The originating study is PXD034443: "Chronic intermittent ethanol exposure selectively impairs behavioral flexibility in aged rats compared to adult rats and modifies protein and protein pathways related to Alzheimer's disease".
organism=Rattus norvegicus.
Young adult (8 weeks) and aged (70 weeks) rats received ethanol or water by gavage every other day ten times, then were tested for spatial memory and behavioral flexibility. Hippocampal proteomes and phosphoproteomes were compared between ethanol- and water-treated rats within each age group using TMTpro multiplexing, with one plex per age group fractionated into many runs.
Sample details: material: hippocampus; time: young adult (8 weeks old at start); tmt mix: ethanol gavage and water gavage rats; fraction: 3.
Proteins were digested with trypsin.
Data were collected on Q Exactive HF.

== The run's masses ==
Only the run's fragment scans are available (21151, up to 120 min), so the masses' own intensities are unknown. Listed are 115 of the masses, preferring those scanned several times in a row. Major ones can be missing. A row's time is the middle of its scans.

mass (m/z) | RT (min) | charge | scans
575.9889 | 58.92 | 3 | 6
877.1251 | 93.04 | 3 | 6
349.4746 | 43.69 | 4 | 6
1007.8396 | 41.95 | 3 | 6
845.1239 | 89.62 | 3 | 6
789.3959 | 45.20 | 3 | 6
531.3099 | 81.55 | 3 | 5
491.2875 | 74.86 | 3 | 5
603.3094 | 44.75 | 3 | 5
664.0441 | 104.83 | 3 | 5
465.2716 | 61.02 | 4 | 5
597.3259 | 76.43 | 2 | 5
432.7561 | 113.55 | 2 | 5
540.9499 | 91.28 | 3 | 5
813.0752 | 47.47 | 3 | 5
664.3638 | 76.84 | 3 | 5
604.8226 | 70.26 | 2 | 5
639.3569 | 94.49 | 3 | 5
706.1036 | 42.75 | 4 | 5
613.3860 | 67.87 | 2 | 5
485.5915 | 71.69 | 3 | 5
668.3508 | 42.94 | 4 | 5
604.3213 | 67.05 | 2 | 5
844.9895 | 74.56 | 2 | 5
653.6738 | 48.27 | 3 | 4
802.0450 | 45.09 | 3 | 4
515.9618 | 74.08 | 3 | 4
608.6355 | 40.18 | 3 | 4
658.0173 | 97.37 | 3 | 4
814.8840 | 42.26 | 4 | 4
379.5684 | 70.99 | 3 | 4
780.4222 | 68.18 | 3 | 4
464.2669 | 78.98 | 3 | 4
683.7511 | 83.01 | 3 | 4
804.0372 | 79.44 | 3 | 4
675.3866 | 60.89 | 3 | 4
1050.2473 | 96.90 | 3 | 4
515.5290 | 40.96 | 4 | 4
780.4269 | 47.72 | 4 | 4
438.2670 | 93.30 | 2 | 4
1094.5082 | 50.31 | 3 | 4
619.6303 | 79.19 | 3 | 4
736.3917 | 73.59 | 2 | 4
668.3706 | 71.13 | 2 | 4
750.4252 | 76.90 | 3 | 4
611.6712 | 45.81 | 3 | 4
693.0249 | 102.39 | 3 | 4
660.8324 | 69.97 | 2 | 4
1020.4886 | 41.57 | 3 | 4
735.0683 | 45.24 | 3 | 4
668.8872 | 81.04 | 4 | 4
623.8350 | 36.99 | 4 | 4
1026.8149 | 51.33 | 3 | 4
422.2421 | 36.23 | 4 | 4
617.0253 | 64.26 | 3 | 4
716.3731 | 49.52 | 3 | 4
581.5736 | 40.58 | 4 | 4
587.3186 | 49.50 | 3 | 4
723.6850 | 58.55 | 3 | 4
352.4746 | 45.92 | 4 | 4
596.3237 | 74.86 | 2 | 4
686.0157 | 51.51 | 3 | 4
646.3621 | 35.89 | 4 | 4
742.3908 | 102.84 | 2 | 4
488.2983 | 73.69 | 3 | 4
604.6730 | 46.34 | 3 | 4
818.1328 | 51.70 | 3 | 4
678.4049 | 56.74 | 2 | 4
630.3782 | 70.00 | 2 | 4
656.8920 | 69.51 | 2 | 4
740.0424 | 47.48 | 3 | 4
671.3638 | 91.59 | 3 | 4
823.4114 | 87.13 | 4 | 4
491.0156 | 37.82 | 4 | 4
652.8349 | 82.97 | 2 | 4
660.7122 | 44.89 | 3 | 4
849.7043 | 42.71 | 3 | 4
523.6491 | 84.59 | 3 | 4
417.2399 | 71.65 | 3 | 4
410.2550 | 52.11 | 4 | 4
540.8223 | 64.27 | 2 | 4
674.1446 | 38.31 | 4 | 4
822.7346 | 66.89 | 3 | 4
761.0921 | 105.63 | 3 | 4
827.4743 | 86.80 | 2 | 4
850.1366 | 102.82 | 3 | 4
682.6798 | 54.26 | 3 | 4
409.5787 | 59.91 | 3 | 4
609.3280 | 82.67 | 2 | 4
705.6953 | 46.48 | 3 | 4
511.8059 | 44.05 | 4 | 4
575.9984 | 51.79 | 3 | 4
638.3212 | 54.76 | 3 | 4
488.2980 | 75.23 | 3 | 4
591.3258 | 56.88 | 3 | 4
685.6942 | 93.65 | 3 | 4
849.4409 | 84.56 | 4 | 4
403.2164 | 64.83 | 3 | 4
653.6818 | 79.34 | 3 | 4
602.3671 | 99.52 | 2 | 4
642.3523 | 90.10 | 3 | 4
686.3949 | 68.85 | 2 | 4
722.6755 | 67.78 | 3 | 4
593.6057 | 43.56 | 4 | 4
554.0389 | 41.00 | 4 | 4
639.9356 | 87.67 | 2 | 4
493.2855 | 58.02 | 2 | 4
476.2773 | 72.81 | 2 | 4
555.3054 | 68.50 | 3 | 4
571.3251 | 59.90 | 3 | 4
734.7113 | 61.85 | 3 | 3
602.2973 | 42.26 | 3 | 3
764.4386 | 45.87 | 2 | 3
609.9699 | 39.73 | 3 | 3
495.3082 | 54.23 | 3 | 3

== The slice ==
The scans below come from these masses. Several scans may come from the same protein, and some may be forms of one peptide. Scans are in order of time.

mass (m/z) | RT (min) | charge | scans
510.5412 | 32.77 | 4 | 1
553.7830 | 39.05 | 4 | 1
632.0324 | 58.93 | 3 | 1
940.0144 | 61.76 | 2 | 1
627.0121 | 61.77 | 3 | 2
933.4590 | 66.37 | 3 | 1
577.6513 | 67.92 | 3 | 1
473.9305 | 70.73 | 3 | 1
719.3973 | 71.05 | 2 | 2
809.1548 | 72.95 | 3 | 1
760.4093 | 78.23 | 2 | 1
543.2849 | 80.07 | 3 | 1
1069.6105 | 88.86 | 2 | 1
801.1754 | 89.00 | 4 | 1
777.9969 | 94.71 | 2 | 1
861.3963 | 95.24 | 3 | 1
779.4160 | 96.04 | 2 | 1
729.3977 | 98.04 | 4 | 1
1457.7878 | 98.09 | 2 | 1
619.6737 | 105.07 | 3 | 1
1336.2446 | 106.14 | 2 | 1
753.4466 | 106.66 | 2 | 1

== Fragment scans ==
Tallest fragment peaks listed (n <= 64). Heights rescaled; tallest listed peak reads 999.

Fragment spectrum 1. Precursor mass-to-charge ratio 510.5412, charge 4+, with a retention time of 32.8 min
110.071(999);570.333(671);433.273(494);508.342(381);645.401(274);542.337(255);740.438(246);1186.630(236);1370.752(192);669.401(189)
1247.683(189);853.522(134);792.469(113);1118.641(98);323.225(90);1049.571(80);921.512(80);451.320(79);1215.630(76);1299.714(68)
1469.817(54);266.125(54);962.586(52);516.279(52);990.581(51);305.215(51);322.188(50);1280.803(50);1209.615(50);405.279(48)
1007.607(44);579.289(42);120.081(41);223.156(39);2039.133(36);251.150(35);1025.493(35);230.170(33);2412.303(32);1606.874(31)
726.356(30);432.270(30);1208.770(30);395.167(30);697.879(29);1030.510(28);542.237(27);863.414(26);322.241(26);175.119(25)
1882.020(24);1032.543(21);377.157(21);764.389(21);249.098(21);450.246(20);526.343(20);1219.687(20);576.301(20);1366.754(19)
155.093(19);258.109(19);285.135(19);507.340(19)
Ions assigned: y1+ +K[TMTpro] at 451.320 | y2+ +G at 508.342 | y3+ +H at 645.401 | y4+ +F at 792.469 | y5+ +E at 921.512 | y6+ +Q at 1049.571 | y7+ +H at 1186.630 | y8+ +L at 1299.714 | y9+ +A at 1370.752 | y10+ +V at 1469.817 | y11+ +H at 1606.874 | b1+ +[TMTpro]-Q at 433.273 | b2+ +H at 570.333 | b3+ +V at 669.401 | b4+ +A at 740.438 | b5+ +L at 853.522 | b6+ +H at 990.581 | b7+ +Q at 1118.641 | b8+ +E at 1247.683 | b9++ +F at 697.879 | y6-NH3+ at 1032.543 | y6-H2O++ at 516.279 | a1+ at 405.279 | a2+ at 542.337 | a6+ at 962.586 | a8+ at 1219.687 | precursor+ at 2039.133 | internal LH-CO at 223.156 | internal LH at 251.150 | internal QE at 258.109 | internal HQ at 266.125 | internal FH at 285.135 | internal ALH at 322.188 | internal HQE-H2O at 377.157 | internal HQE at 395.167 | internal ALHQ at 450.246 | internal HQEF at 542.237 | H immonium at 110.071 | F immonium at 120.081 | intact tag at 305.215
Possible sequences:
* [TMTpro]-QHVALHQEFHGK[TMTpro]	confident
Protein: Protein FMC1 homolog (Fmc1, Q4G012)

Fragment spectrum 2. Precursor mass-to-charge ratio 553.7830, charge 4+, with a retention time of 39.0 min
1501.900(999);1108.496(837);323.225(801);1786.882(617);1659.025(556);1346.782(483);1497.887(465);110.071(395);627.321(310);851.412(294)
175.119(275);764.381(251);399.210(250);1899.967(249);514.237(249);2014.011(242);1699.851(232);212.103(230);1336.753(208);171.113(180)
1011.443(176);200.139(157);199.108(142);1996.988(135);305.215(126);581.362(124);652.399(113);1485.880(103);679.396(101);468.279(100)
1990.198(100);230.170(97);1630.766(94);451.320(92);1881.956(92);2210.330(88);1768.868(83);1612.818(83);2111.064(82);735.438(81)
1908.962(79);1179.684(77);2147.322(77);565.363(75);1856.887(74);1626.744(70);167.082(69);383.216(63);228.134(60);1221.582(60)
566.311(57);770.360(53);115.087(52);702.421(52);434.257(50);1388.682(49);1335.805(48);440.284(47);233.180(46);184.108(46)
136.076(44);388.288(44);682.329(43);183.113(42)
Ions assigned: y1+ +R at 175.119 | y3+ +SH at 399.210 | y4+ +D at 514.237 | y5+ +L at 627.321 | y6+ +H at 764.381 | y7+ +S at 851.412 | y8+ +C[Carbamidomethyl] at 1011.443 | y9+ +P at 1108.496 | y10+ +L at 1221.582 | H immonium at 110.071 | intact tag at 305.215
Possible sequences:
* [TMTpro]-TPNLSSSLPC[Carbamidomethyl]SHLDSHR	confident
Protein: Drebrin (Dbn1, Q07266)

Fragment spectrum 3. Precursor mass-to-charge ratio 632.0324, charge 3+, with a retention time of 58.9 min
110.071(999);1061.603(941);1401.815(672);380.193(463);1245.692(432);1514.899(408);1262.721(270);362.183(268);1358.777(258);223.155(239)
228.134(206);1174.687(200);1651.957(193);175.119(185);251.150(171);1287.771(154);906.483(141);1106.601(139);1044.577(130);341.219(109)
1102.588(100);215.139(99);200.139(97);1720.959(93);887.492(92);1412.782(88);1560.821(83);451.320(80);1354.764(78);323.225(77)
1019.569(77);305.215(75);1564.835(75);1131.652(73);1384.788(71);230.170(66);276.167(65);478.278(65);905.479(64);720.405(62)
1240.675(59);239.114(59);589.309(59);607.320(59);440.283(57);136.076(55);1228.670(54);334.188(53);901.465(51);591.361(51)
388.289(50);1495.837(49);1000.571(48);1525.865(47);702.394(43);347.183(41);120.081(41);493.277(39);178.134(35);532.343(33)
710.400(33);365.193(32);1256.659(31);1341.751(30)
Ions assigned: y1+ +R at 175.119 | y6+ at 1061.603 | y7+ +I at 1174.687 | y8+ +L at 1287.771 | y9+ +N at 1401.815 | y10+ +I at 1514.899 | y11+ +H at 1651.957 | b3+ +ELH at 380.193 | b4+ +I at 493.277 | b5+ +N at 607.320 | b6+ +L at 720.405 | b9+ +IPN at 1044.577 | y9-NH3+ at 1384.788 | b3-H2O+ at 362.183 | b5-H2O+ at 589.309 | b6-H2O+ at 702.394 | a2+ at 215.139 | internal IN-CO at 200.139 | internal LH-CO at 223.155 | internal IN at 228.134 | internal LH at 251.150 | internal INL at 341.219 | internal HIN at 365.193 | internal LHIN at 478.278 | internal PNK[TMTpro]QD at 887.492 | H immonium at 110.071 | intact tag at 305.215
Possible sequences:
* ELHINLIPNK[TMTpro]QDR	confident
Protein: Heat shock protein HSP 90-alpha (Hsp90aa1, P82995)

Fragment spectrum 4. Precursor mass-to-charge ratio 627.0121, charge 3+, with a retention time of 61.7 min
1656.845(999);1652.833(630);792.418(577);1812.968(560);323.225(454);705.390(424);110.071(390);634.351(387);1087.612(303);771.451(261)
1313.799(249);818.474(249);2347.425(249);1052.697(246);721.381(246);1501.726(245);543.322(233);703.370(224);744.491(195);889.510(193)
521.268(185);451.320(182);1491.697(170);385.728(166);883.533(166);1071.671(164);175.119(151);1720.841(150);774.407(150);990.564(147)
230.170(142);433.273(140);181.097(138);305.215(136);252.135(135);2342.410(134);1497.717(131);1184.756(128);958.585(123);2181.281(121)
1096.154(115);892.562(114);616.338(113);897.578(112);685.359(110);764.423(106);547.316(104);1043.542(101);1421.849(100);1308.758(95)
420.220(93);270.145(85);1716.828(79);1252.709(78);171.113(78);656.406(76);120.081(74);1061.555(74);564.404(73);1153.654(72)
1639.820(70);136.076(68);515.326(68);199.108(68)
Ions assigned: y1+ +R at 175.119 | y4+ +SAS at 420.220 | y5+ +T at 521.268 | y7+ +AL at 705.390 | y8+ +L at 818.474 | y9+ +A at 889.510 | y10+ +T at 990.564 | y11+ +P at 1087.612 | b1+ +[TMTpro]-Q at 433.273 | b2+ +N at 547.316 | b3+ +S at 634.351 | b4+ +S at 721.381 | b5+ +A at 792.418 | b8+ +PTA at 1061.555 | y5-H2O++ at 252.135 | b3-H2O+ at 616.338 | b4-H2O+ at 703.370 | b5-H2O+ at 774.407 | b8-H2O+ at 1043.542 | a5+ at 764.423 | internal APT at 270.145 | intact tag at 305.215
Possible sequences:
* [TMTpro]-QNSSAPTALALTSASR	confident
Protein: Centrosomal protein 170 (Cep170, A0A0G2K315)

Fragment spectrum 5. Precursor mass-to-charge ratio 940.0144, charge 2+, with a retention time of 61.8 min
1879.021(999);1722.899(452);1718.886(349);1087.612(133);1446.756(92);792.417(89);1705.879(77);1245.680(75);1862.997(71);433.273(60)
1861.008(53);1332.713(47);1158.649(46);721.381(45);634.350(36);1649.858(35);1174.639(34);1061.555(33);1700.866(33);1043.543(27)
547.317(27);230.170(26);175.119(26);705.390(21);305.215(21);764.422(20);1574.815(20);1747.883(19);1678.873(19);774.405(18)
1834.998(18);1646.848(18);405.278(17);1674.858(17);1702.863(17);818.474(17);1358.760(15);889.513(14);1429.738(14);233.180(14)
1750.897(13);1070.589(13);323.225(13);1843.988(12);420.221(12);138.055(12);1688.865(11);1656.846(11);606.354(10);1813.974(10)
The same neutral mass as scan 4, in a different charge state and at about the same time. The peaks in common include scan 4's b5+, b8+, y1+, y4+, y7+, y8+, y9+ and y11+.
Ions assigned: y1+ +R at 175.119 | y4+ +SAS at 420.221 | y7+ +ALT at 705.390 | y8+ +L at 818.474 | y9+ +A at 889.513 | y11+ +PT at 1087.612 | y12+ +A at 1158.649 | y14+ +SS at 1332.713 | y15+ +N at 1446.756 | b1+ +[TMTpro]-Q at 433.273 | b2+ +N at 547.317 | b3+ +S at 634.350 | b4+ +S at 721.381 | b5+ +A at 792.417 | b8+ +PTA at 1061.555 | b9+ +L at 1174.639 | b10+ +A at 1245.680 | b11+ +L at 1358.760 | y11-NH3+ at 1070.589 | y15-NH3+ at 1429.738 | b5-H2O+ at 774.405 | b8-H2O+ at 1043.543 | a1+ at 405.278 | a3+ at 606.354 | a5+ at 764.422 | precursor+ at 1879.021 | intact tag at 305.215
Possible sequences:
* [TMTpro]-QNSSAPTALALTSASR	confident
Protein: Centrosomal protein 170 (Cep170, A0A0G2K315)

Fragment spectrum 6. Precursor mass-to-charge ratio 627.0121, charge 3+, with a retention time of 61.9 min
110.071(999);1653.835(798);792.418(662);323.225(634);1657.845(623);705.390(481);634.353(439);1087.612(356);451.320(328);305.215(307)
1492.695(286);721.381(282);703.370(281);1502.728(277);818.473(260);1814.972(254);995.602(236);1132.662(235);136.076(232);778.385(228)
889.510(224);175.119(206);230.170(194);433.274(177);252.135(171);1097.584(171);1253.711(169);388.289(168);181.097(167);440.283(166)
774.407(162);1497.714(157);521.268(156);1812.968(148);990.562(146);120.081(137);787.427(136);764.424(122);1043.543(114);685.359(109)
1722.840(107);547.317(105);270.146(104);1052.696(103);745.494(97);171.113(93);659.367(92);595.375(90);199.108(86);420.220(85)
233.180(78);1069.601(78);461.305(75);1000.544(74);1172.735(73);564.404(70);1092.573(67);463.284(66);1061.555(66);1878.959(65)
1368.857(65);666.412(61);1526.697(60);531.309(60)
Same precursor as scan 4 and at about the same time. Recurring here: that scan's y1+, y4+, y5+, y7+, y8+, y9+, y10+ and y11+.
Ions assigned: y1+ +R at 175.119 | y4+ +SAS at 420.220 | y5+ +T at 521.268 | y7+ +AL at 705.390 | y8+ +L at 818.473 | y9+ +A at 889.510 | y10+ +T at 990.562 | y11+ +P at 1087.612 | b1+ +[TMTpro]-Q at 433.274 | b2+ +N at 547.317 | b3+ +S at 634.353 | b4+ +S at 721.381 | b5+ +A at 792.418 | b8+ +PTA at 1061.555 | y5-H2O++ at 252.135 | y11-H2O+ at 1069.601 | b4-H2O+ at 703.370 | b5-H2O+ at 774.407 | b8-H2O+ at 1043.543 | a5+ at 764.424 | internal APT at 270.146 | intact tag at 305.215
Possible sequences:
* [TMTpro]-QNSSAPTALALTSASR	confident
Protein: Centrosomal protein 170 (Cep170, A0A0G2K315)

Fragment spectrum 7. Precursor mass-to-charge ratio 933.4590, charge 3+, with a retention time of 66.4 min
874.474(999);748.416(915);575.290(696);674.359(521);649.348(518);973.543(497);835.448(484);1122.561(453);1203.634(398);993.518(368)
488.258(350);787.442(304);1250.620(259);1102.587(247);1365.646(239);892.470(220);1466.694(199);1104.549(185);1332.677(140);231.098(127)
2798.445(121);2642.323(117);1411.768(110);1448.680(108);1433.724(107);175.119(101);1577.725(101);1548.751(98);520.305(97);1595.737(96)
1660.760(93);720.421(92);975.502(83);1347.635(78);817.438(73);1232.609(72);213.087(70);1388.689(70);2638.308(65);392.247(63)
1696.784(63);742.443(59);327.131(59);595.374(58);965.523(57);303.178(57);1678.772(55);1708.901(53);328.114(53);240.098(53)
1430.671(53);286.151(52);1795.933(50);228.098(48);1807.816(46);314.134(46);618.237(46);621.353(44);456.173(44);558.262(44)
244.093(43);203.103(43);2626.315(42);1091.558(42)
Ions assigned: y1+ +R at 175.119 | y2+ +Q at 303.178 | y4+ +GQ at 488.258 | y5+ +S at 575.290 | y6+ +V at 674.359 | y7+ +L at 787.442 | y8+ +S at 874.474 | y9+ +V at 973.543 | y10+ +E at 1102.587 | y11+ +T at 1203.634 | y12+ +E at 1332.677 | y13+ +T at 1433.724 | y14+ +D at 1548.751 | b1+ +[TMTpro]-S at 392.247 | b2+ +Q at 520.305 | b3+ +E at 649.348 | b4+ +V at 748.416 | b5+ +S at 835.448 | b6+ +G at 892.470 | b7+ +T at 993.518 | b8+ +E at 1122.561 | b9+ +Q at 1250.620 | b10+ +D at 1365.646 | b11+ +T at 1466.694 | b12+ +E at 1595.737 | b13+ +T at 1696.784 | y2-NH3+ at 286.151 | y5-NH3+ at 558.262 | b5-H2O+ at 817.438 | b7-H2O+ at 975.502 | b8-H2O+ at 1104.549 | b9-H2O+ at 1232.609 | b10-H2O+ at 1347.635 | b11-H2O+ at 1448.680 | b12-H2O+ at 1577.725 | b13-H2O+ at 1678.772 | b14-H2O+ at 1807.816 | a3+ at 621.353 | a4+ at 720.421 | a7+ at 965.523 | internal TE-CO at 203.103 | internal TE-H2O at 213.087 | internal TE at 231.098 | internal QD at 244.093
Possible sequences:
* [TMTpro]-SQEVSGTEQDTETEVSLVSGQQR	confident
Protein: Ankyrin 1 (Ank1, A0ABK0LZJ1)

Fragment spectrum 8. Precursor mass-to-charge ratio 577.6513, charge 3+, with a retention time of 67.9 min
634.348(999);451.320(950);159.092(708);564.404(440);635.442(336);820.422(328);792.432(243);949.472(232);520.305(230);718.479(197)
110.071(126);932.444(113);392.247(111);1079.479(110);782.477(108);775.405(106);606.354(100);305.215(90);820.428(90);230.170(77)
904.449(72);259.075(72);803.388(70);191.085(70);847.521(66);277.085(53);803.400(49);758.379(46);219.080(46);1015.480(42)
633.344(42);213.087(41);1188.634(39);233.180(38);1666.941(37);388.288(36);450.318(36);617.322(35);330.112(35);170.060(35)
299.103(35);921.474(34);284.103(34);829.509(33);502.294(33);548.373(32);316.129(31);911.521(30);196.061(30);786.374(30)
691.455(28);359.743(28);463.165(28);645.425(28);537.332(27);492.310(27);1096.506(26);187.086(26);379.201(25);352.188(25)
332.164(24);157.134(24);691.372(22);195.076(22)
Ions assigned: y1+ +K[TMTpro] at 451.320 | y2+ +I at 564.404 | y3+ +A at 635.442 | y4+ +M[Oxidation] at 782.477 | y5+ +E at 911.521 | b1+ +[TMTpro]-S at 392.247 | b2+ +Q at 520.305 | b3+ +N at 634.348 | b4+ +W at 820.428 | b5+ +E at 949.472 | b6+ +M[Oxidation] at 1096.506 | y4-CH4SO+ at 718.479 | y5-CH4SO+ at 847.521 | b2-H2O+ at 502.294 | b3-NH3+ at 617.322 | b4-NH3+ at 803.400 | b5-NH3+ at 932.444 | b6-NH3+ at 1079.479 | a2+ at 492.310 | a3+ at 606.354 | a4+ at 792.432 | a5+ at 921.474 | internal M[Oxidation]A-CO at 191.085 | internal M[Oxidation]A at 219.080 | internal EM[Oxidation]-H2O at 259.075 | internal EM[Oxidation] at 277.085 | internal WE at 316.129 | internal M[Oxidation]AI at 332.164 | internal WEM[Oxidation] at 463.165 | W immonium at 159.092 | intact tag at 305.215
Possible sequences:
* [TMTpro]-SQNWEM[Oxidation]AIK[TMTpro]	confident
Protein: Peptidyl-prolyl cis-trans isomerase D (Ppid, Q6DGG0)

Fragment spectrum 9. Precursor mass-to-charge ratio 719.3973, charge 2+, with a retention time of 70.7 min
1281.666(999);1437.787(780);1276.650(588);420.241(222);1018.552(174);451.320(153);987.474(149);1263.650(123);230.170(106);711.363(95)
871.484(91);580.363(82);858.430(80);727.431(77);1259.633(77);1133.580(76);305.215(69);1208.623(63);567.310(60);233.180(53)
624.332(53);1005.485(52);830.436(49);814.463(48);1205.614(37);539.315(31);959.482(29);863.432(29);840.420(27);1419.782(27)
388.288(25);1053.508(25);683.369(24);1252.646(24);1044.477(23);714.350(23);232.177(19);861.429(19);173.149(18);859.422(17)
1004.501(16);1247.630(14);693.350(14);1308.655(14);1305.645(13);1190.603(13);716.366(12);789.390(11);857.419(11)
Ions assigned: y1+ +K[TMTpro] at 451.320 | y2+ +E at 580.363 | y3+ +F at 727.431 | y4+ +S at 814.463 | y5+ +G at 871.484 | y6+ +F at 1018.552 | b1+ +[TMTpro]-D at 420.241 | b2+ +F at 567.310 | b3+ +G at 624.332 | b4+ +S at 711.363 | b5+ +F at 858.430 | b6+ +E at 987.474 | b4-H2O+ at 693.350 | b5-H2O+ at 840.420 | a2+ at 539.315 | a4+ at 683.369 | a5+ at 830.436 | a6+ at 959.482 | precursor+ at 1437.787 | intact tag at 305.215
Possible sequences:
* [TMTpro]-DFGSFEK[TMTpro]	confident
Protein: Superoxide dismutase [Mn], mitochondrial (Sod2, P07895)

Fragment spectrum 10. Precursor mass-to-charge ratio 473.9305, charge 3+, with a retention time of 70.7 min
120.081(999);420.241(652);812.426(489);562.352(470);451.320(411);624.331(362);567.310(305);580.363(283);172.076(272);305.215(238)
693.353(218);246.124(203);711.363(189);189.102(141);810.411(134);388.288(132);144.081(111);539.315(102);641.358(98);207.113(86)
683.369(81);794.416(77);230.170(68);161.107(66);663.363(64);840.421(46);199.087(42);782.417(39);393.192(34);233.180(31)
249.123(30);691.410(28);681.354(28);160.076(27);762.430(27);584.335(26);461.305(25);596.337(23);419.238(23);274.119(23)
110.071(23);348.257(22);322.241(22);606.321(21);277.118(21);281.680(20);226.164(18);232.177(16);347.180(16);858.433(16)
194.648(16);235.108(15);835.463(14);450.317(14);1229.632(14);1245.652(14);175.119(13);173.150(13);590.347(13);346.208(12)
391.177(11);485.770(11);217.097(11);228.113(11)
Relative to scan 9, this peptide measures about 18.01 Da lighter. The peaks in common include scan 9's b1+, b2+, b3+, b4+, b5+ and y1+. Shifted by that mass: scan 9's y2+ to 562.352.
Ions assigned: y1+ +K[TMTpro] at 451.320 | y1++ at 226.164 | y2+ +E[Dehydrated] at 562.352 | y2++ at 281.680 | b1+ +[TMTpro]-D at 420.241 | b2+ +F at 567.310 | b3+ +G at 624.331 | b4+ +S at 711.363 | b5+ +F at 858.433 | y3-H2O+ at 691.410 | y3-H2O++ at 346.208 | y5-H2O+ at 835.463 | b3-H2O+ at 606.321 | b4-H2O+ at 693.353 | b5-H2O+ at 840.421 | a2+ at 539.315 | a3+ at 596.337 | a4+ at 683.369 | internal SF-CO at 207.113 | internal SF-H2O at 217.097 | internal SF at 235.108 | F immonium at 120.081 | intact tag at 305.215
Possible sequences:
* [TMTpro]-DFGSFE[Dehydrated]K[TMTpro]	probable
Protein: Superoxide dismutase [Mn], mitochondrial (Sod2, P07895)

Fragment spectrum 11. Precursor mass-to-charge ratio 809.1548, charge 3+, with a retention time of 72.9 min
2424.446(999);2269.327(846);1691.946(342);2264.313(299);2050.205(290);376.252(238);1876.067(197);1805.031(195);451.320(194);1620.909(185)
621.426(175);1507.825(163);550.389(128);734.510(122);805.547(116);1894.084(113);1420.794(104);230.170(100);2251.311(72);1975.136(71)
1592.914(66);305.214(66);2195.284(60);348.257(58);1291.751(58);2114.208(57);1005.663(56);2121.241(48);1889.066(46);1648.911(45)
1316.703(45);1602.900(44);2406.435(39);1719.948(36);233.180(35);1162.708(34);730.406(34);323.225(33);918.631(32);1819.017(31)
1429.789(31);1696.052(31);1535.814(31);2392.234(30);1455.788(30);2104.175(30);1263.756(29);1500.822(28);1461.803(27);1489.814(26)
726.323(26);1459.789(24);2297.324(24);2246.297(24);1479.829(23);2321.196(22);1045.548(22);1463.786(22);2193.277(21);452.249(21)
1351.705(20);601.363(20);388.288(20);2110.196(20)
Ions assigned: y1+ +K[TMTpro] at 451.320 | y2+ +V at 550.389 | y3+ +A at 621.426 | y4+ +L at 734.510 | y5+ +A at 805.547 | y6+ +L at 918.631 | y7+ +S at 1005.663 | y9+ +EE at 1263.756 | y10+ +K[TMTpro] at 1696.052 | y13+ +PQE at 2050.205 | b1+ +[TMTpro]-A at 376.252 | b3+ +PQ at 601.363 | b4+ +E at 730.406 | b5+ +K[TMTpro] at 1162.708 | b6+ +E at 1291.751 | b7+ +E at 1420.794 | b8+ +S at 1507.825 | b9+ +L at 1620.909 | b10+ +A at 1691.946 | b11+ +L at 1805.031 | b12+ +A at 1876.067 | b13+ +V at 1975.136 | b8-H2O+ at 1489.814 | b9-H2O+ at 1602.900 | a1+ at 348.257 | a8+ at 1479.829 | a9+ at 1592.914 | internal PQEK[TMTpro]EE at 1045.548 | intact tag at 305.214
Possible sequences:
* [TMTpro]-APQEK[TMTpro]EESLALAVK[TMTpro]	confident
Protein: Glutathione S-transferase alpha-4 (Gsta4, P14942)

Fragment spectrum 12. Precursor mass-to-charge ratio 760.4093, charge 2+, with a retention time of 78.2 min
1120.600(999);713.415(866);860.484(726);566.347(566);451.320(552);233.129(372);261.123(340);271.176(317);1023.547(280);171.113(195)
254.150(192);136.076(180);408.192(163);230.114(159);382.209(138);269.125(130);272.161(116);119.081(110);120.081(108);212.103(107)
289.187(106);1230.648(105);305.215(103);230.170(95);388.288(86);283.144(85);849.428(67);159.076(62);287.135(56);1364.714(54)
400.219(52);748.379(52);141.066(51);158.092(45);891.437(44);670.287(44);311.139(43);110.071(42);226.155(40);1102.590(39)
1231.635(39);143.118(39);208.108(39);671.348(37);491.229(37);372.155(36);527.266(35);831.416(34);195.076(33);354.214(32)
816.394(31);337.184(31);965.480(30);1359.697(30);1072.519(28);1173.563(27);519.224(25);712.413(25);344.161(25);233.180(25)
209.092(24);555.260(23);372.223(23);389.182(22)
Ions assigned: y1+ +K[TMTpro] at 451.320 | y2+ +D at 566.347 | y3+ +F at 713.415 | y4+ +F at 860.484 | y5+ +Y at 1023.547 | y6+ +P at 1120.600 | b2+ +LG at 171.113 | b3+ +T at 272.161 | b4+ +Q at 400.219 | y6-H2O+ at 1102.590 | y7-H2O+ at 1230.648 | y7-NH3+ at 1231.635 | b3-H2O+ at 254.150 | b4-H2O+ at 382.209 | a2+ at 143.118 | a4+ at 372.223 | internal GT-H2O at 141.066 | internal GT at 159.076 | internal TQ-H2O at 212.103 | internal TQ at 230.114 | internal PY-CO at 233.129 | internal PY at 261.123 | internal GTQ-H2O at 269.125 | internal YF-CO at 283.144 | internal GTQ at 287.135 | internal YF at 311.139 | internal QPY at 389.182 | internal PYF at 408.192 | internal PYFF at 555.260 | internal PYFFD at 670.287 | F immonium at 120.081 | Y immonium at 136.076 | intact tag at 305.215
Possible sequences:
* LGTQPYFFDK[TMTpro]	confident
Protein: Metaxin 2 (Mtx2, A0A8I5ZX94)

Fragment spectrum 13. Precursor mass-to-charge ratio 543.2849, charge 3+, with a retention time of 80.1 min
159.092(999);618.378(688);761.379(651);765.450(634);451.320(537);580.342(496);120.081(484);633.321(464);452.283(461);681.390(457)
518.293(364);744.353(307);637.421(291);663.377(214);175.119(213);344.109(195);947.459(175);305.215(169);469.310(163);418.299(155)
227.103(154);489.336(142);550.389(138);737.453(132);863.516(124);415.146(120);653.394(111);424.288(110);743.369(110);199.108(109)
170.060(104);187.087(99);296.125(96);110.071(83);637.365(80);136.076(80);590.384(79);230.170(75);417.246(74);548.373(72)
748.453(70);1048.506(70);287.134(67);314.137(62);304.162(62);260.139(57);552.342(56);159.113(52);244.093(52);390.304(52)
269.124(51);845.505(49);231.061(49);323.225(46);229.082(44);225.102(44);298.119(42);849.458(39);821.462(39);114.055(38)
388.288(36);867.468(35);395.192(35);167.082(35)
Ions assigned: y1+ +R at 175.119 | y2+ +E at 304.162 | y3+ +L at 417.246 | y4+ +T at 518.293 | y5+ +D at 633.321 | y6+ +Q at 761.379 | y7+ +W at 947.459 | y8+ +T at 1048.506 | b1+ +[TMTpro]-F at 452.283 | b2+ +Q at 580.342 | b3+ +T at 681.390 | b4+ +W at 867.468 | y2-NH3+ at 287.134 | y6-H2O+ at 743.369 | y6-NH3+ at 744.353 | b3-H2O+ at 663.377 | b4-H2O+ at 849.458 | a1+ at 424.288 | a2+ at 552.342 | a3+ at 653.394 | internal QD at 244.093 | F immonium at 120.081 | W immonium at 159.092 | intact tag at 305.215
Possible sequences:
* [TMTpro]-FQTWQDTLER	confident
Protein: A-type voltage-gated potassium channel KCND2 (Kcnd2, Q63881)

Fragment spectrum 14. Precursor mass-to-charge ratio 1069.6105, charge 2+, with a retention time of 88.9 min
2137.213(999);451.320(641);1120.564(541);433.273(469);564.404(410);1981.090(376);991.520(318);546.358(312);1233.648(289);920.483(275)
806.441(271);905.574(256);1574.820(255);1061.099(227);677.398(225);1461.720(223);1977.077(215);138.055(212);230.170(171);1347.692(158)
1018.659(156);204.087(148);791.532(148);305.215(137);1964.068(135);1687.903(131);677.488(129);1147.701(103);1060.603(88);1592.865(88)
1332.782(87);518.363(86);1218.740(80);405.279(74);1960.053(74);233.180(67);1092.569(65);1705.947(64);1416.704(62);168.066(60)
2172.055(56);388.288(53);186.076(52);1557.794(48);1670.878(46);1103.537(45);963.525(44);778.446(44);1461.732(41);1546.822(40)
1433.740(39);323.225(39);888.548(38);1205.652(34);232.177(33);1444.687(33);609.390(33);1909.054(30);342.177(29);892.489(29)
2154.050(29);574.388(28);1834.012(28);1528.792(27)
Ions assigned: y1+ +K[TMTpro] at 451.320 | y2+ +I at 564.404 | y3+ +I at 677.488 | y4+ +N at 791.532 | y5+ +N at 905.574 | y6+ +I at 1018.659 | y7+ +E at 1147.701 | y8+ +A at 1218.740 | y9+ +N at 1332.782 | y11+ +ME at 1592.865 | y12+ +I at 1705.947 | b1+ +[TMTpro]-Q at 433.273 | b2+ +I at 546.358 | b3+ +M at 677.398 | b4+ +E at 806.441 | b5+ +N at 920.483 | b6+ +A at 991.520 | b7+ +E at 1120.564 | b8+ +I at 1233.648 | b9+ +N at 1347.692 | b10+ +N at 1461.732 | b11+ +I at 1574.820 | b12+ +I at 1687.903 | y5-NH3+ at 888.548 | b7-NH3+ at 1103.537 | b11-NH3+ at 1557.794 | b12-NH3+ at 1670.878 | a1+ at 405.279 | a2+ at 518.363 | a4+ at 778.446 | a5+ at 892.489 | a6+ at 963.525 | a7+ at 1092.569 | a8+ at 1205.652 | a10+ at 1433.740 | a11+ at 1546.822 | precursor-H2O++ at 1060.603 | precursor-NH3++ at 1061.099 | internal INN at 342.177 | intact tag at 305.215
Possible sequences:
* [TMTpro]-QIMENAEINNIIK[TMTpro]	confident
Protein: DNA topoisomerase 2 (Top2b, A0A8I5Y7L4)

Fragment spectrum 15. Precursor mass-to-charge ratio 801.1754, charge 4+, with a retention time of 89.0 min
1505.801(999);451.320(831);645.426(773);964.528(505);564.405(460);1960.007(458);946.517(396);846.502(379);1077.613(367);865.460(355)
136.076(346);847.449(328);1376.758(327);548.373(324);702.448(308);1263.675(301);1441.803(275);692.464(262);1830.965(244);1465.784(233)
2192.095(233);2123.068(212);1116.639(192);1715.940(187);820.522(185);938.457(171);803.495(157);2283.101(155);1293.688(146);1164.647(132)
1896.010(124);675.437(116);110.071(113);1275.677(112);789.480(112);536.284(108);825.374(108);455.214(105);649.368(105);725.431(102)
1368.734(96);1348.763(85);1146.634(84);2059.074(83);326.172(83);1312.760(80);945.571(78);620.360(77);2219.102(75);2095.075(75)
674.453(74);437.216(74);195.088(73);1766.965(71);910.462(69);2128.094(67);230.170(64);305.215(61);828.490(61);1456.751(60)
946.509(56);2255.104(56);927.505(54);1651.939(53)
Ions assigned: y1+ +K[TMTpro] at 451.320 | y2+ +L at 564.405 | y3+ +Q at 692.464 | y4+ +Q at 820.522 | b7+ at 1116.639 | b8+ +M[Oxidation] at 1263.675 | b9+ +I at 1376.758 | b10+ +E at 1505.801 | b12+ +PI at 1715.940 | b13+ +D at 1830.965 | b14+ +E at 1960.007 | b15+ +Y at 2123.068 | b16+ +C[Carbamidomethyl] at 2283.101 | y3-H2O+ at 674.453 | y3-NH3+ at 675.437 | y4-NH3+ at 803.495 | b9-CH4SO+ at 1312.760 | b10-CH4SO+ at 1441.803 | b12-CH4SO+ at 1651.939 | b13-CH4SO+ at 1766.965 | b14-CH4SO+ at 1896.010 | b15-CH4SO+ at 2059.074 | b16-CH4SO+ at 2219.102 | a9+ at 1348.763 | a15+ at 2095.075 | a16+ at 2255.104 | internal PID at 326.172 | internal EPID at 455.214 | H immonium at 110.071 | Y immonium at 136.076 | intact tag at 305.215
Possible sequences:
* [TMTpro]-HGLEVIYM[Oxidation]IEPIDEYC[Carbamidomethyl]VQQLK[TMTpro]	confident
Protein: Heat shock protein HSP 90-alpha (Hsp90aa1, P82995)

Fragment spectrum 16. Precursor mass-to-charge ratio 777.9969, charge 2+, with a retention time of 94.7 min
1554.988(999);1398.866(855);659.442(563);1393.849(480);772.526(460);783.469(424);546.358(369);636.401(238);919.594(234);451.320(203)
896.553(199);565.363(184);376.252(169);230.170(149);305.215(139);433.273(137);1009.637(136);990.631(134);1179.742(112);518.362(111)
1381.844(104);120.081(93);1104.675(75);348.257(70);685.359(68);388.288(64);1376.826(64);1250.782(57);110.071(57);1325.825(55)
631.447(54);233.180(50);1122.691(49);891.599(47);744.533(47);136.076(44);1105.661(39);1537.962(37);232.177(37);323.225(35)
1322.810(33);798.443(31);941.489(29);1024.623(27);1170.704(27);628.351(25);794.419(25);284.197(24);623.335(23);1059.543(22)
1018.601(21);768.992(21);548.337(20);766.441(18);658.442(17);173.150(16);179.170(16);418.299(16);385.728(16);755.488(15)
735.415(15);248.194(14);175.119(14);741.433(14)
Ions assigned: y1+ +K[TMTpro] at 451.320 | y2+ +N at 565.363 | y3+ +A at 636.401 | y4+ +F at 783.469 | y5+ +I at 896.553 | y6+ +L at 1009.637 | y8+ +GL at 1179.742 | b1+ +[TMTpro]-A at 376.252 | b2+ +G at 433.273 | b3+ +L at 546.358 | b4+ +L at 659.442 | b5+ +I at 772.526 | b6+ +F at 919.594 | b7+ +A at 990.631 | b8+ +N at 1104.675 | y2-NH3+ at 548.337 | y4-NH3+ at 766.441 | a1+ at 348.257 | a3+ at 518.362 | a4+ at 631.447 | a5+ at 744.533 | a6+ at 891.599 | precursor-H2O++ at 768.992 | precursor+ at 1554.988 | internal GLL at 284.197 | F immonium at 120.081 | intact tag at 305.215
Possible sequences:
* [TMTpro]-AGLLIFANK[TMTpro]	confident
Protein: ADP-ribosylation factor-like protein 5A (Arl5a, P51646)

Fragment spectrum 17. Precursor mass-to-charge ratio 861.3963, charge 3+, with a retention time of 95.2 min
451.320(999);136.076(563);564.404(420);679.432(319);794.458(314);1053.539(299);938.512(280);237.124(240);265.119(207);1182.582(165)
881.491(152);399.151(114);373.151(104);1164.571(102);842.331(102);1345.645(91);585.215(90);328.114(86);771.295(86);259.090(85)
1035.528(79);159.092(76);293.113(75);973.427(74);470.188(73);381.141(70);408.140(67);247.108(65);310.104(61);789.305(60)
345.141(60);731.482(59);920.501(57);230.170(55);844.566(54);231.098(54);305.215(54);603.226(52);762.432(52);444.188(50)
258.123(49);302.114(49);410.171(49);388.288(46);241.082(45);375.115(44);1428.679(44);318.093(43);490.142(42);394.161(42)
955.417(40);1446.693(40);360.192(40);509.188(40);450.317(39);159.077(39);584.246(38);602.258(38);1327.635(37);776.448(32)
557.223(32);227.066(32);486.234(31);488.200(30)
Ions assigned: y1+ +K[TMTpro] at 451.320 | y2+ +L at 564.404 | y3+ +D at 679.432 | y4+ +D at 794.458 | y5+ +S at 881.491 | y6+ +G at 938.512 | y7+ +D at 1053.539 | y8+ +E at 1182.582 | y9+ +Y at 1345.645 | y10+ +T at 1446.693 | b2+ +EE at 259.090 | b5+ +SAA at 488.200 | b6+ +D at 603.226 | b7+ +W at 789.305 | b9+ +AL at 973.427 | y4-H2O+ at 776.448 | y6-H2O+ at 920.501 | y7-H2O+ at 1035.528 | y8-H2O+ at 1164.571 | y9-H2O+ at 1327.635 | y10-H2O+ at 1428.679 | b2-H2O+ at 241.082 | b3-H2O+ at 328.114 | b4-H2O+ at 399.151 | b5-H2O+ at 470.188 | b6-H2O+ at 585.215 | b7-H2O+ at 771.295 | b8-H2O+ at 842.331 | b9-H2O+ at 955.417 | a2+ at 231.098 | internal SA at 159.077 | internal YT-CO at 237.124 | internal YT-H2O at 247.108 | internal WA at 258.123 | internal YT at 265.119 | internal YE at 293.113 | internal DW at 302.114 | internal SDD at 318.093 | internal SAAD at 345.141 | internal ADW at 373.151 | internal DGSD at 375.115 | internal TYE at 394.161 | internal YED at 408.140 | internal AADW at 444.188 | internal DWAL at 486.234 | internal TYED at 509.188 | internal YTYE at 557.223 | Y immonium at 136.076 | W immonium at 159.092 | intact tag at 305.215
Possible sequences:
* EESAADWALYTYEDGSDDLK[TMTpro]	confident
Protein: Drebrin (Dbn1, Q07266)

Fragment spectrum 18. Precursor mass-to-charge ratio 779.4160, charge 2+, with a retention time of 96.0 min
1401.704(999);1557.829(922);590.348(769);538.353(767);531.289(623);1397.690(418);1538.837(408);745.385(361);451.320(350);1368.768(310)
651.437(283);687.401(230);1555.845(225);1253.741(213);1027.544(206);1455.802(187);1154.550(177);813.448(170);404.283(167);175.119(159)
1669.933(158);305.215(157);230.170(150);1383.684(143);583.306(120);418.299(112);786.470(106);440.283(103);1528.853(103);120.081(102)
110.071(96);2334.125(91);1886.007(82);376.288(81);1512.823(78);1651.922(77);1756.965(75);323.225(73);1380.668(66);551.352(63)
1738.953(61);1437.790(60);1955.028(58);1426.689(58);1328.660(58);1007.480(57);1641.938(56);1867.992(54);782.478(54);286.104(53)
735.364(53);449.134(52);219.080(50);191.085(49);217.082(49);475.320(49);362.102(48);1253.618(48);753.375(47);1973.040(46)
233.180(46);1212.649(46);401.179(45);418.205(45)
Ions assigned: y1+ +R at 175.119 | y4+ +GGE at 418.205 | y5+ +I at 531.289 | y7+ +VD at 745.385 | y9+ +FD at 1007.480 | y10+ +F at 1154.550 | b1+ +[TMTpro]-V at 404.283 | b2+ +F at 551.352 | b4+ +FD at 813.448 | b6+ +VD at 1027.544 | y4-NH3+ at 401.179 | a1+ at 376.288 | precursor+ at 1557.829 | F immonium at 120.081 | intact tag at 305.215
Possible sequences:
* [TMTpro]-VFFDVDIGGER	confident
Protein: Peptidyl-prolyl cis-trans isomerase D (Ppid, Q6DGG0)

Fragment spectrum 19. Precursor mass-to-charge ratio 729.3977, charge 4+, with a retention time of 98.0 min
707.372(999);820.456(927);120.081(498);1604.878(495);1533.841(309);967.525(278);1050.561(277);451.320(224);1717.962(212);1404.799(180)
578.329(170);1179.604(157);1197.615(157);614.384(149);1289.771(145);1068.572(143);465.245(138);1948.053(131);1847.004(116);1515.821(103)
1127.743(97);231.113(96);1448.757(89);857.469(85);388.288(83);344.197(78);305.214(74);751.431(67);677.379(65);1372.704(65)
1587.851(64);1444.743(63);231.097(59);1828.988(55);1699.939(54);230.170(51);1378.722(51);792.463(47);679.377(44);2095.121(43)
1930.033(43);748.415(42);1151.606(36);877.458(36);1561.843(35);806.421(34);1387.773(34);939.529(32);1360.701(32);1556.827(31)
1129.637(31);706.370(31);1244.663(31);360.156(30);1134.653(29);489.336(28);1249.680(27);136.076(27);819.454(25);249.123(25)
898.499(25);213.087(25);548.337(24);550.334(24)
Ions assigned: y1+ +K[TMTpro] at 451.320 | y2+ +Y at 614.384 | y4+ +EN at 857.469 | y5+ +K[TMTpro] at 1289.771 | y6+ +D at 1404.799 | y7+ +E at 1533.841 | y8+ +A at 1604.878 | y9+ +L at 1717.962 | y10+ +E at 1847.004 | y11+ +T at 1948.053 | y12+ +F at 2095.121 | b1+ +[TMTpro]-C[Carbamidomethyl] at 465.245 | b2+ +L at 578.329 | b3+ +E at 707.372 | b4+ +L at 820.456 | b5+ +F at 967.525 | b6+ +T at 1068.572 | b7+ +E at 1197.615 | y6-NH3+ at 1387.773 | y7-H2O+ at 1515.821 | y8-NH3+ at 1587.851 | y9-H2O+ at 1699.939 | y10-H2O+ at 1828.988 | y11-H2O+ at 1930.033 | b6-H2O+ at 1050.561 | b7-H2O+ at 1179.604 | a2+ at 550.334 | a3+ at 679.377 | a4+ at 792.463 | a5+ at 939.529 | internal TE-H2O at 213.087 | internal TE at 231.097 | internal FT-H2O at 231.113 | internal FT at 249.123 | internal DK[TMTpro] at 548.337 | internal EDK[TMTpro] at 677.379 | internal AEDK[TMTpro] at 748.415 | internal EDK[TMTpro]E at 806.421 | F immonium at 120.081 | Y immonium at 136.076 | intact tag at 305.214
Possible sequences:
* [TMTpro]-C[Carbamidomethyl]LELFTELAEDK[TMTpro]ENYK[TMTpro]	confident
Protein: Heat shock protein HSP 90-alpha (Hsp90aa1, P82995)

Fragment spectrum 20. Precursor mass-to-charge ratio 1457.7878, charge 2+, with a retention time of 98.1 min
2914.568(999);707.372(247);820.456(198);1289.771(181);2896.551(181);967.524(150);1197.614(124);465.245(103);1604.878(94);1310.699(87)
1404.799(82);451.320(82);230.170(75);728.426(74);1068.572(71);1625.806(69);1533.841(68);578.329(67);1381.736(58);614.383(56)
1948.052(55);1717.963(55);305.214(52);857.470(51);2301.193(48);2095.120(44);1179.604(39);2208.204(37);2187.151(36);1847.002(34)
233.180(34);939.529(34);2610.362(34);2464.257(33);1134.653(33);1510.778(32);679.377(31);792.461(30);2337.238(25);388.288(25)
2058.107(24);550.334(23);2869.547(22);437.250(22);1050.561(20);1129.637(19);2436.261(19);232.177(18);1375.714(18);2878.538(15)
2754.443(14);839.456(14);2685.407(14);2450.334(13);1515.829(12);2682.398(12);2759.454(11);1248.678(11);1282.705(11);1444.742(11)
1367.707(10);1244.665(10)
The same neutral mass as scan 19, at another charge and at about the same time. Recurring here: that scan's y5+, y6+, y7+, y8+, y9+, y10+, y11+ and y12+.
Ions assigned: y1+ +K[TMTpro] at 451.320 | y2+ +Y at 614.383 | y3+ +N at 728.426 | y4+ +E at 857.470 | y5+ +K[TMTpro] at 1289.771 | y6+ +D at 1404.799 | y7+ +E at 1533.841 | y8+ +A at 1604.878 | y9+ +L at 1717.963 | y10+ +E at 1847.002 | y11+ +T at 1948.052 | y12+ +F at 2095.120 | y13+ +L at 2208.204 | y14+ +E at 2337.238 | y15+ +L at 2450.334 | b1+ +[TMTpro]-C[Carbamidomethyl] at 465.245 | b2+ +L at 578.329 | b3+ +E at 707.372 | b4+ +L at 820.456 | b5+ +F at 967.524 | b6+ +T at 1068.572 | b7+ +E at 1197.614 | b8+ +L at 1310.699 | b9+ +A at 1381.736 | b10+ +E at 1510.778 | b11+ +D at 1625.806 | b12+ +K[TMTpro] at 2058.107 | b13+ +E at 2187.151 | b14+ +N at 2301.193 | b15+ +Y at 2464.257 | y4-H2O+ at 839.456 | y7-H2O+ at 1515.829 | b6-H2O+ at 1050.561 | b7-H2O+ at 1179.604 | a1+ at 437.250 | a2+ at 550.334 | a3+ at 679.377 | a4+ at 792.461 | a5+ at 939.529 | a8+ at 1282.705 | a15+ at 2436.261 | precursor+ at 2914.568 | intact tag at 305.214
Possible sequences:
* [TMTpro]-C[Carbamidomethyl]LELFTELAEDK[TMTpro]ENYK[TMTpro]	confident
Protein: Heat shock protein HSP 90-alpha (Hsp90aa1, P82995)

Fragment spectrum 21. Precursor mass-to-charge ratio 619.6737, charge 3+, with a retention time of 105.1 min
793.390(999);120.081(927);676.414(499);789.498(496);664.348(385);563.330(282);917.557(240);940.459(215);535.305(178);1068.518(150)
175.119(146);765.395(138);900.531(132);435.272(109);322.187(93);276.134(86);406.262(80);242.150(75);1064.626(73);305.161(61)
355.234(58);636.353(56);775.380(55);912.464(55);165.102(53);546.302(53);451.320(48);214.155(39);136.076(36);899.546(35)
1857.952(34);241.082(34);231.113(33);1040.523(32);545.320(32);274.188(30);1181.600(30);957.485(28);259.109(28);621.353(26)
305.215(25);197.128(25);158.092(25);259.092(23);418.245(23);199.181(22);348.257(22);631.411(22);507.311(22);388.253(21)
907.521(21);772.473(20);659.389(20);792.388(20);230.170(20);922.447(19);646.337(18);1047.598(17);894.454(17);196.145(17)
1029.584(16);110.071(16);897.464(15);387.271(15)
Ions assigned: y1+ +R at 175.119 | y2+ +F at 322.187 | y3+ +I at 435.272 | y4+ +Q at 563.330 | y5+ +L at 676.414 | y6+ +L at 789.498 | y7+ +Q at 917.557 | y8+ +F at 1064.626 | b1+ +[TMTpro]-T at 406.262 | b2+ +E at 535.305 | b3+ +E at 664.348 | b4+ +E at 793.390 | b5+ +F at 940.459 | b6+ +Q at 1068.518 | b7+ +L at 1181.600 | y1-NH3+ at 158.092 | y2-NH3+ at 305.161 | y3-NH3+ at 418.245 | y4-H2O+ at 545.320 | y4-NH3+ at 546.302 | y5-NH3+ at 659.389 | y6-NH3+ at 772.473 | y7-NH3+ at 900.531 | y8-NH3+ at 1047.598 | b3-H2O+ at 646.337 | b4-H2O+ at 775.380 | b5-H2O+ at 922.447 | a2+ at 507.311 | a3+ at 636.353 | a4+ at 765.395 | a5+ at 912.464 | a6+ at 1040.523 | internal QL-CO at 214.155 | internal EE-H2O at 241.082 | internal QL at 242.150 | internal EE at 259.092 | internal FQ at 276.134 | internal QLL at 355.234 | F immonium at 120.081 | intact tag at 305.215
Possible sequences:
* [TMTpro]-TEEEFQLLQIFR	confident
Protein: NLR family member X1 (Nlrx1, Q5FVQ8)

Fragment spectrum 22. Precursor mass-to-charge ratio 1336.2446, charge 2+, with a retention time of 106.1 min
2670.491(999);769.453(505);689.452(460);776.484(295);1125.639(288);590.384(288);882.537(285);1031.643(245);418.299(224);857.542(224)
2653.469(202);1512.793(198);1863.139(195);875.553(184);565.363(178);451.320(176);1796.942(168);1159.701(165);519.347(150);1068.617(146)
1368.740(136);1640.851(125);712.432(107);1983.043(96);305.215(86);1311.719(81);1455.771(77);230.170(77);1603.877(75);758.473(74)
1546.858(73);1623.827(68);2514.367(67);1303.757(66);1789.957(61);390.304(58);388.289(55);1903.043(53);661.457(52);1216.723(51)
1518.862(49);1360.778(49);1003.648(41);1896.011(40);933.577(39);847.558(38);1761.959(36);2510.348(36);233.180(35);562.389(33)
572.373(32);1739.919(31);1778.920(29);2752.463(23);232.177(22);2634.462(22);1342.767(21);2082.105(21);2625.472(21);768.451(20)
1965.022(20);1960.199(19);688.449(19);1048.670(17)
Ions assigned: y1+ +K[TMTpro] at 451.320 | y2+ +N at 565.363 | y3+ +F at 712.432 | y4+ +G at 769.453 | y5+ +L at 882.537 | y6+ +W at 1068.617 | y7+ +G at 1125.639 | y8+ +W at 1311.719 | y9+ +G at 1368.740 | y10+ +S at 1455.771 | y11+ +G at 1512.793 | y12+ +Q at 1640.851 | y13+ +V at 1739.919 | y14+ +G at 1796.942 | y15+ +V at 1896.011 | y16+ +S at 1983.043 | y17+ +V at 2082.105 | b1+ +[TMTpro]-L at 418.299 | b2+ +T at 519.347 | b3+ +A at 590.384 | b4+ +V at 689.452 | b5+ +S at 776.484 | b6+ +V at 875.553 | b8+ +GV at 1031.643 | b9+ +Q at 1159.701 | b10+ +G at 1216.723 | b11+ +S at 1303.757 | b12+ +G at 1360.778 | b13+ +W at 1546.858 | b14+ +G at 1603.877 | b15+ +W at 1789.957 | b16+ +L at 1903.043 | y12-NH3+ at 1623.827 | y14-H2O+ at 1778.920 | y16-H2O+ at 1965.022 | b3-H2O+ at 572.373 | b5-H2O+ at 758.473 | b6-H2O+ at 857.542 | b12-H2O+ at 1342.767 | a1+ at 390.304 | a3+ at 562.389 | a4+ at 661.457 | a6+ at 847.558 | a8+ at 1003.648 | a13+ at 1518.862 | a15+ at 1761.959 | intact tag at 305.215
Possible sequences:
* [TMTpro]-LTAVSVGVQGSGWGWLGFNK[TMTpro]	confident
Protein: Superoxide dismutase [Mn], mitochondrial (Sod2, P07895)

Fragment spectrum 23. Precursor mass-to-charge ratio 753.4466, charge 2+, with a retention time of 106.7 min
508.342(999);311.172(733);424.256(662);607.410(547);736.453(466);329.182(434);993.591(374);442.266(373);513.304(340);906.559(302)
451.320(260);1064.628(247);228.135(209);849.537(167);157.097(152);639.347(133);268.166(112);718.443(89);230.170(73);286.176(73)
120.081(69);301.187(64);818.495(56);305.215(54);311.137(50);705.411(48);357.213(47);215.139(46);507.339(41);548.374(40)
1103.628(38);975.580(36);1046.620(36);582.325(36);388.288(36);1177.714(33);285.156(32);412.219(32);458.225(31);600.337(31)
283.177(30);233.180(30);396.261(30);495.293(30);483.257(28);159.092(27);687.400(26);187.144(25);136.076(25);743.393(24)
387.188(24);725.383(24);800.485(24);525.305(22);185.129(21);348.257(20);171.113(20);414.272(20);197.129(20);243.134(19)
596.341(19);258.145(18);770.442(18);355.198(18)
Ions assigned: none
Possible sequences: no peptide assigned

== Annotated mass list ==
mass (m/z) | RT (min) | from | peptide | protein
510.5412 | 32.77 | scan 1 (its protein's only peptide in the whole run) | [TMTpro]-QHVALHQEFHGK[TMTpro] | Fmc1 (rests on one peptide)
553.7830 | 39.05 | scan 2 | [TMTpro]-TPNLSSSLPC[Carbamidomethyl]SHLDSHR | Dbn1
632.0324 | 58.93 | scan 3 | ELHINLIPNK[TMTpro]QDR | Hsp90aa1
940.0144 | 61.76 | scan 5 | [TMTpro]-QNSSAPTALALTSASR | Cep170
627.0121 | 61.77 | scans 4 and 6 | [TMTpro]-QNSSAPTALALTSASR | Cep170
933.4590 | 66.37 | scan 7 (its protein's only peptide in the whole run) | [TMTpro]-SQEVSGTEQDTETEVSLVSGQQR | Ank1 (rests on one peptide)
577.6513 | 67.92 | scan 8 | [TMTpro]-SQNWEM[Oxidation]AIK[TMTpro] | Ppid
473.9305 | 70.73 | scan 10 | [TMTpro]-DFGSFE[Dehydrated]K[TMTpro] | Sod2
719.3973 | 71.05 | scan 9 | [TMTpro]-DFGSFEK[TMTpro] | Sod2
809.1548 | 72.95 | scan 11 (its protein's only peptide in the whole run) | [TMTpro]-APQEK[TMTpro]EESLALAVK[TMTpro] | Gsta4 (rests on one peptide)
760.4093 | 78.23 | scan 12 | LGTQPYFFDK[TMTpro] | Mtx2
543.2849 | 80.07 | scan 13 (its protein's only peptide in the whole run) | [TMTpro]-FQTWQDTLER | Kcnd2 (rests on one peptide)
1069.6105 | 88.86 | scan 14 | [TMTpro]-QIMENAEINNIIK[TMTpro] | Top2b
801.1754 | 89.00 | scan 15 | [TMTpro]-HGLEVIYM[Oxidation]IEPIDEYC[Carbamidomethyl]VQQLK[TMTpro] | Hsp90aa1
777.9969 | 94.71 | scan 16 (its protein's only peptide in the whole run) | [TMTpro]-AGLLIFANK[TMTpro] | Arl5a (rests on one peptide)
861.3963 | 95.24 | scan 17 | EESAADWALYTYEDGSDDLK[TMTpro] | Dbn1
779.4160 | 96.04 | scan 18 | [TMTpro]-VFFDVDIGGER | Ppid
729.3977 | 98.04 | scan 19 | [TMTpro]-C[Carbamidomethyl]LELFTELAEDK[TMTpro]ENYK[TMTpro] | Hsp90aa1
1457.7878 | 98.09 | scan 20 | [TMTpro]-C[Carbamidomethyl]LELFTELAEDK[TMTpro]ENYK[TMTpro] | Hsp90aa1
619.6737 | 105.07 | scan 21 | [TMTpro]-TEEEFQLLQIFR | Nlrx1
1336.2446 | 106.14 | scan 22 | [TMTpro]-LTAVSVGVQGSGWGWLGFNK[TMTpro] | Sod2
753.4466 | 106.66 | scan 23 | unassigned | -

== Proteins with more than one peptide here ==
- Scans 2 and 17: 2 peptides of Drebrin (Dbn1, Q07266). These scans cover residues 23-42 and 356-372 of its 707 residues.
- Scans 3, 15, 19 and 20: 3 peptides of Heat shock protein HSP 90-alpha (Hsp90aa1, P82995). These scans cover residues 75-87, 421-436 and 515-535 of its 733 residues.
- Scans 8 and 18: 2 peptides of Peptidyl-prolyl cis-trans isomerase D (Ppid, Q6DGG0). These scans cover residues 18-28 and 236-244 of its 370 residues.
- Scans 9, 10 and 22: 2 peptides of Superoxide dismutase [Mn], mitochondrial (Sod2, P07895). These scans cover residues 124-130 and 135-154 of its 222 residues.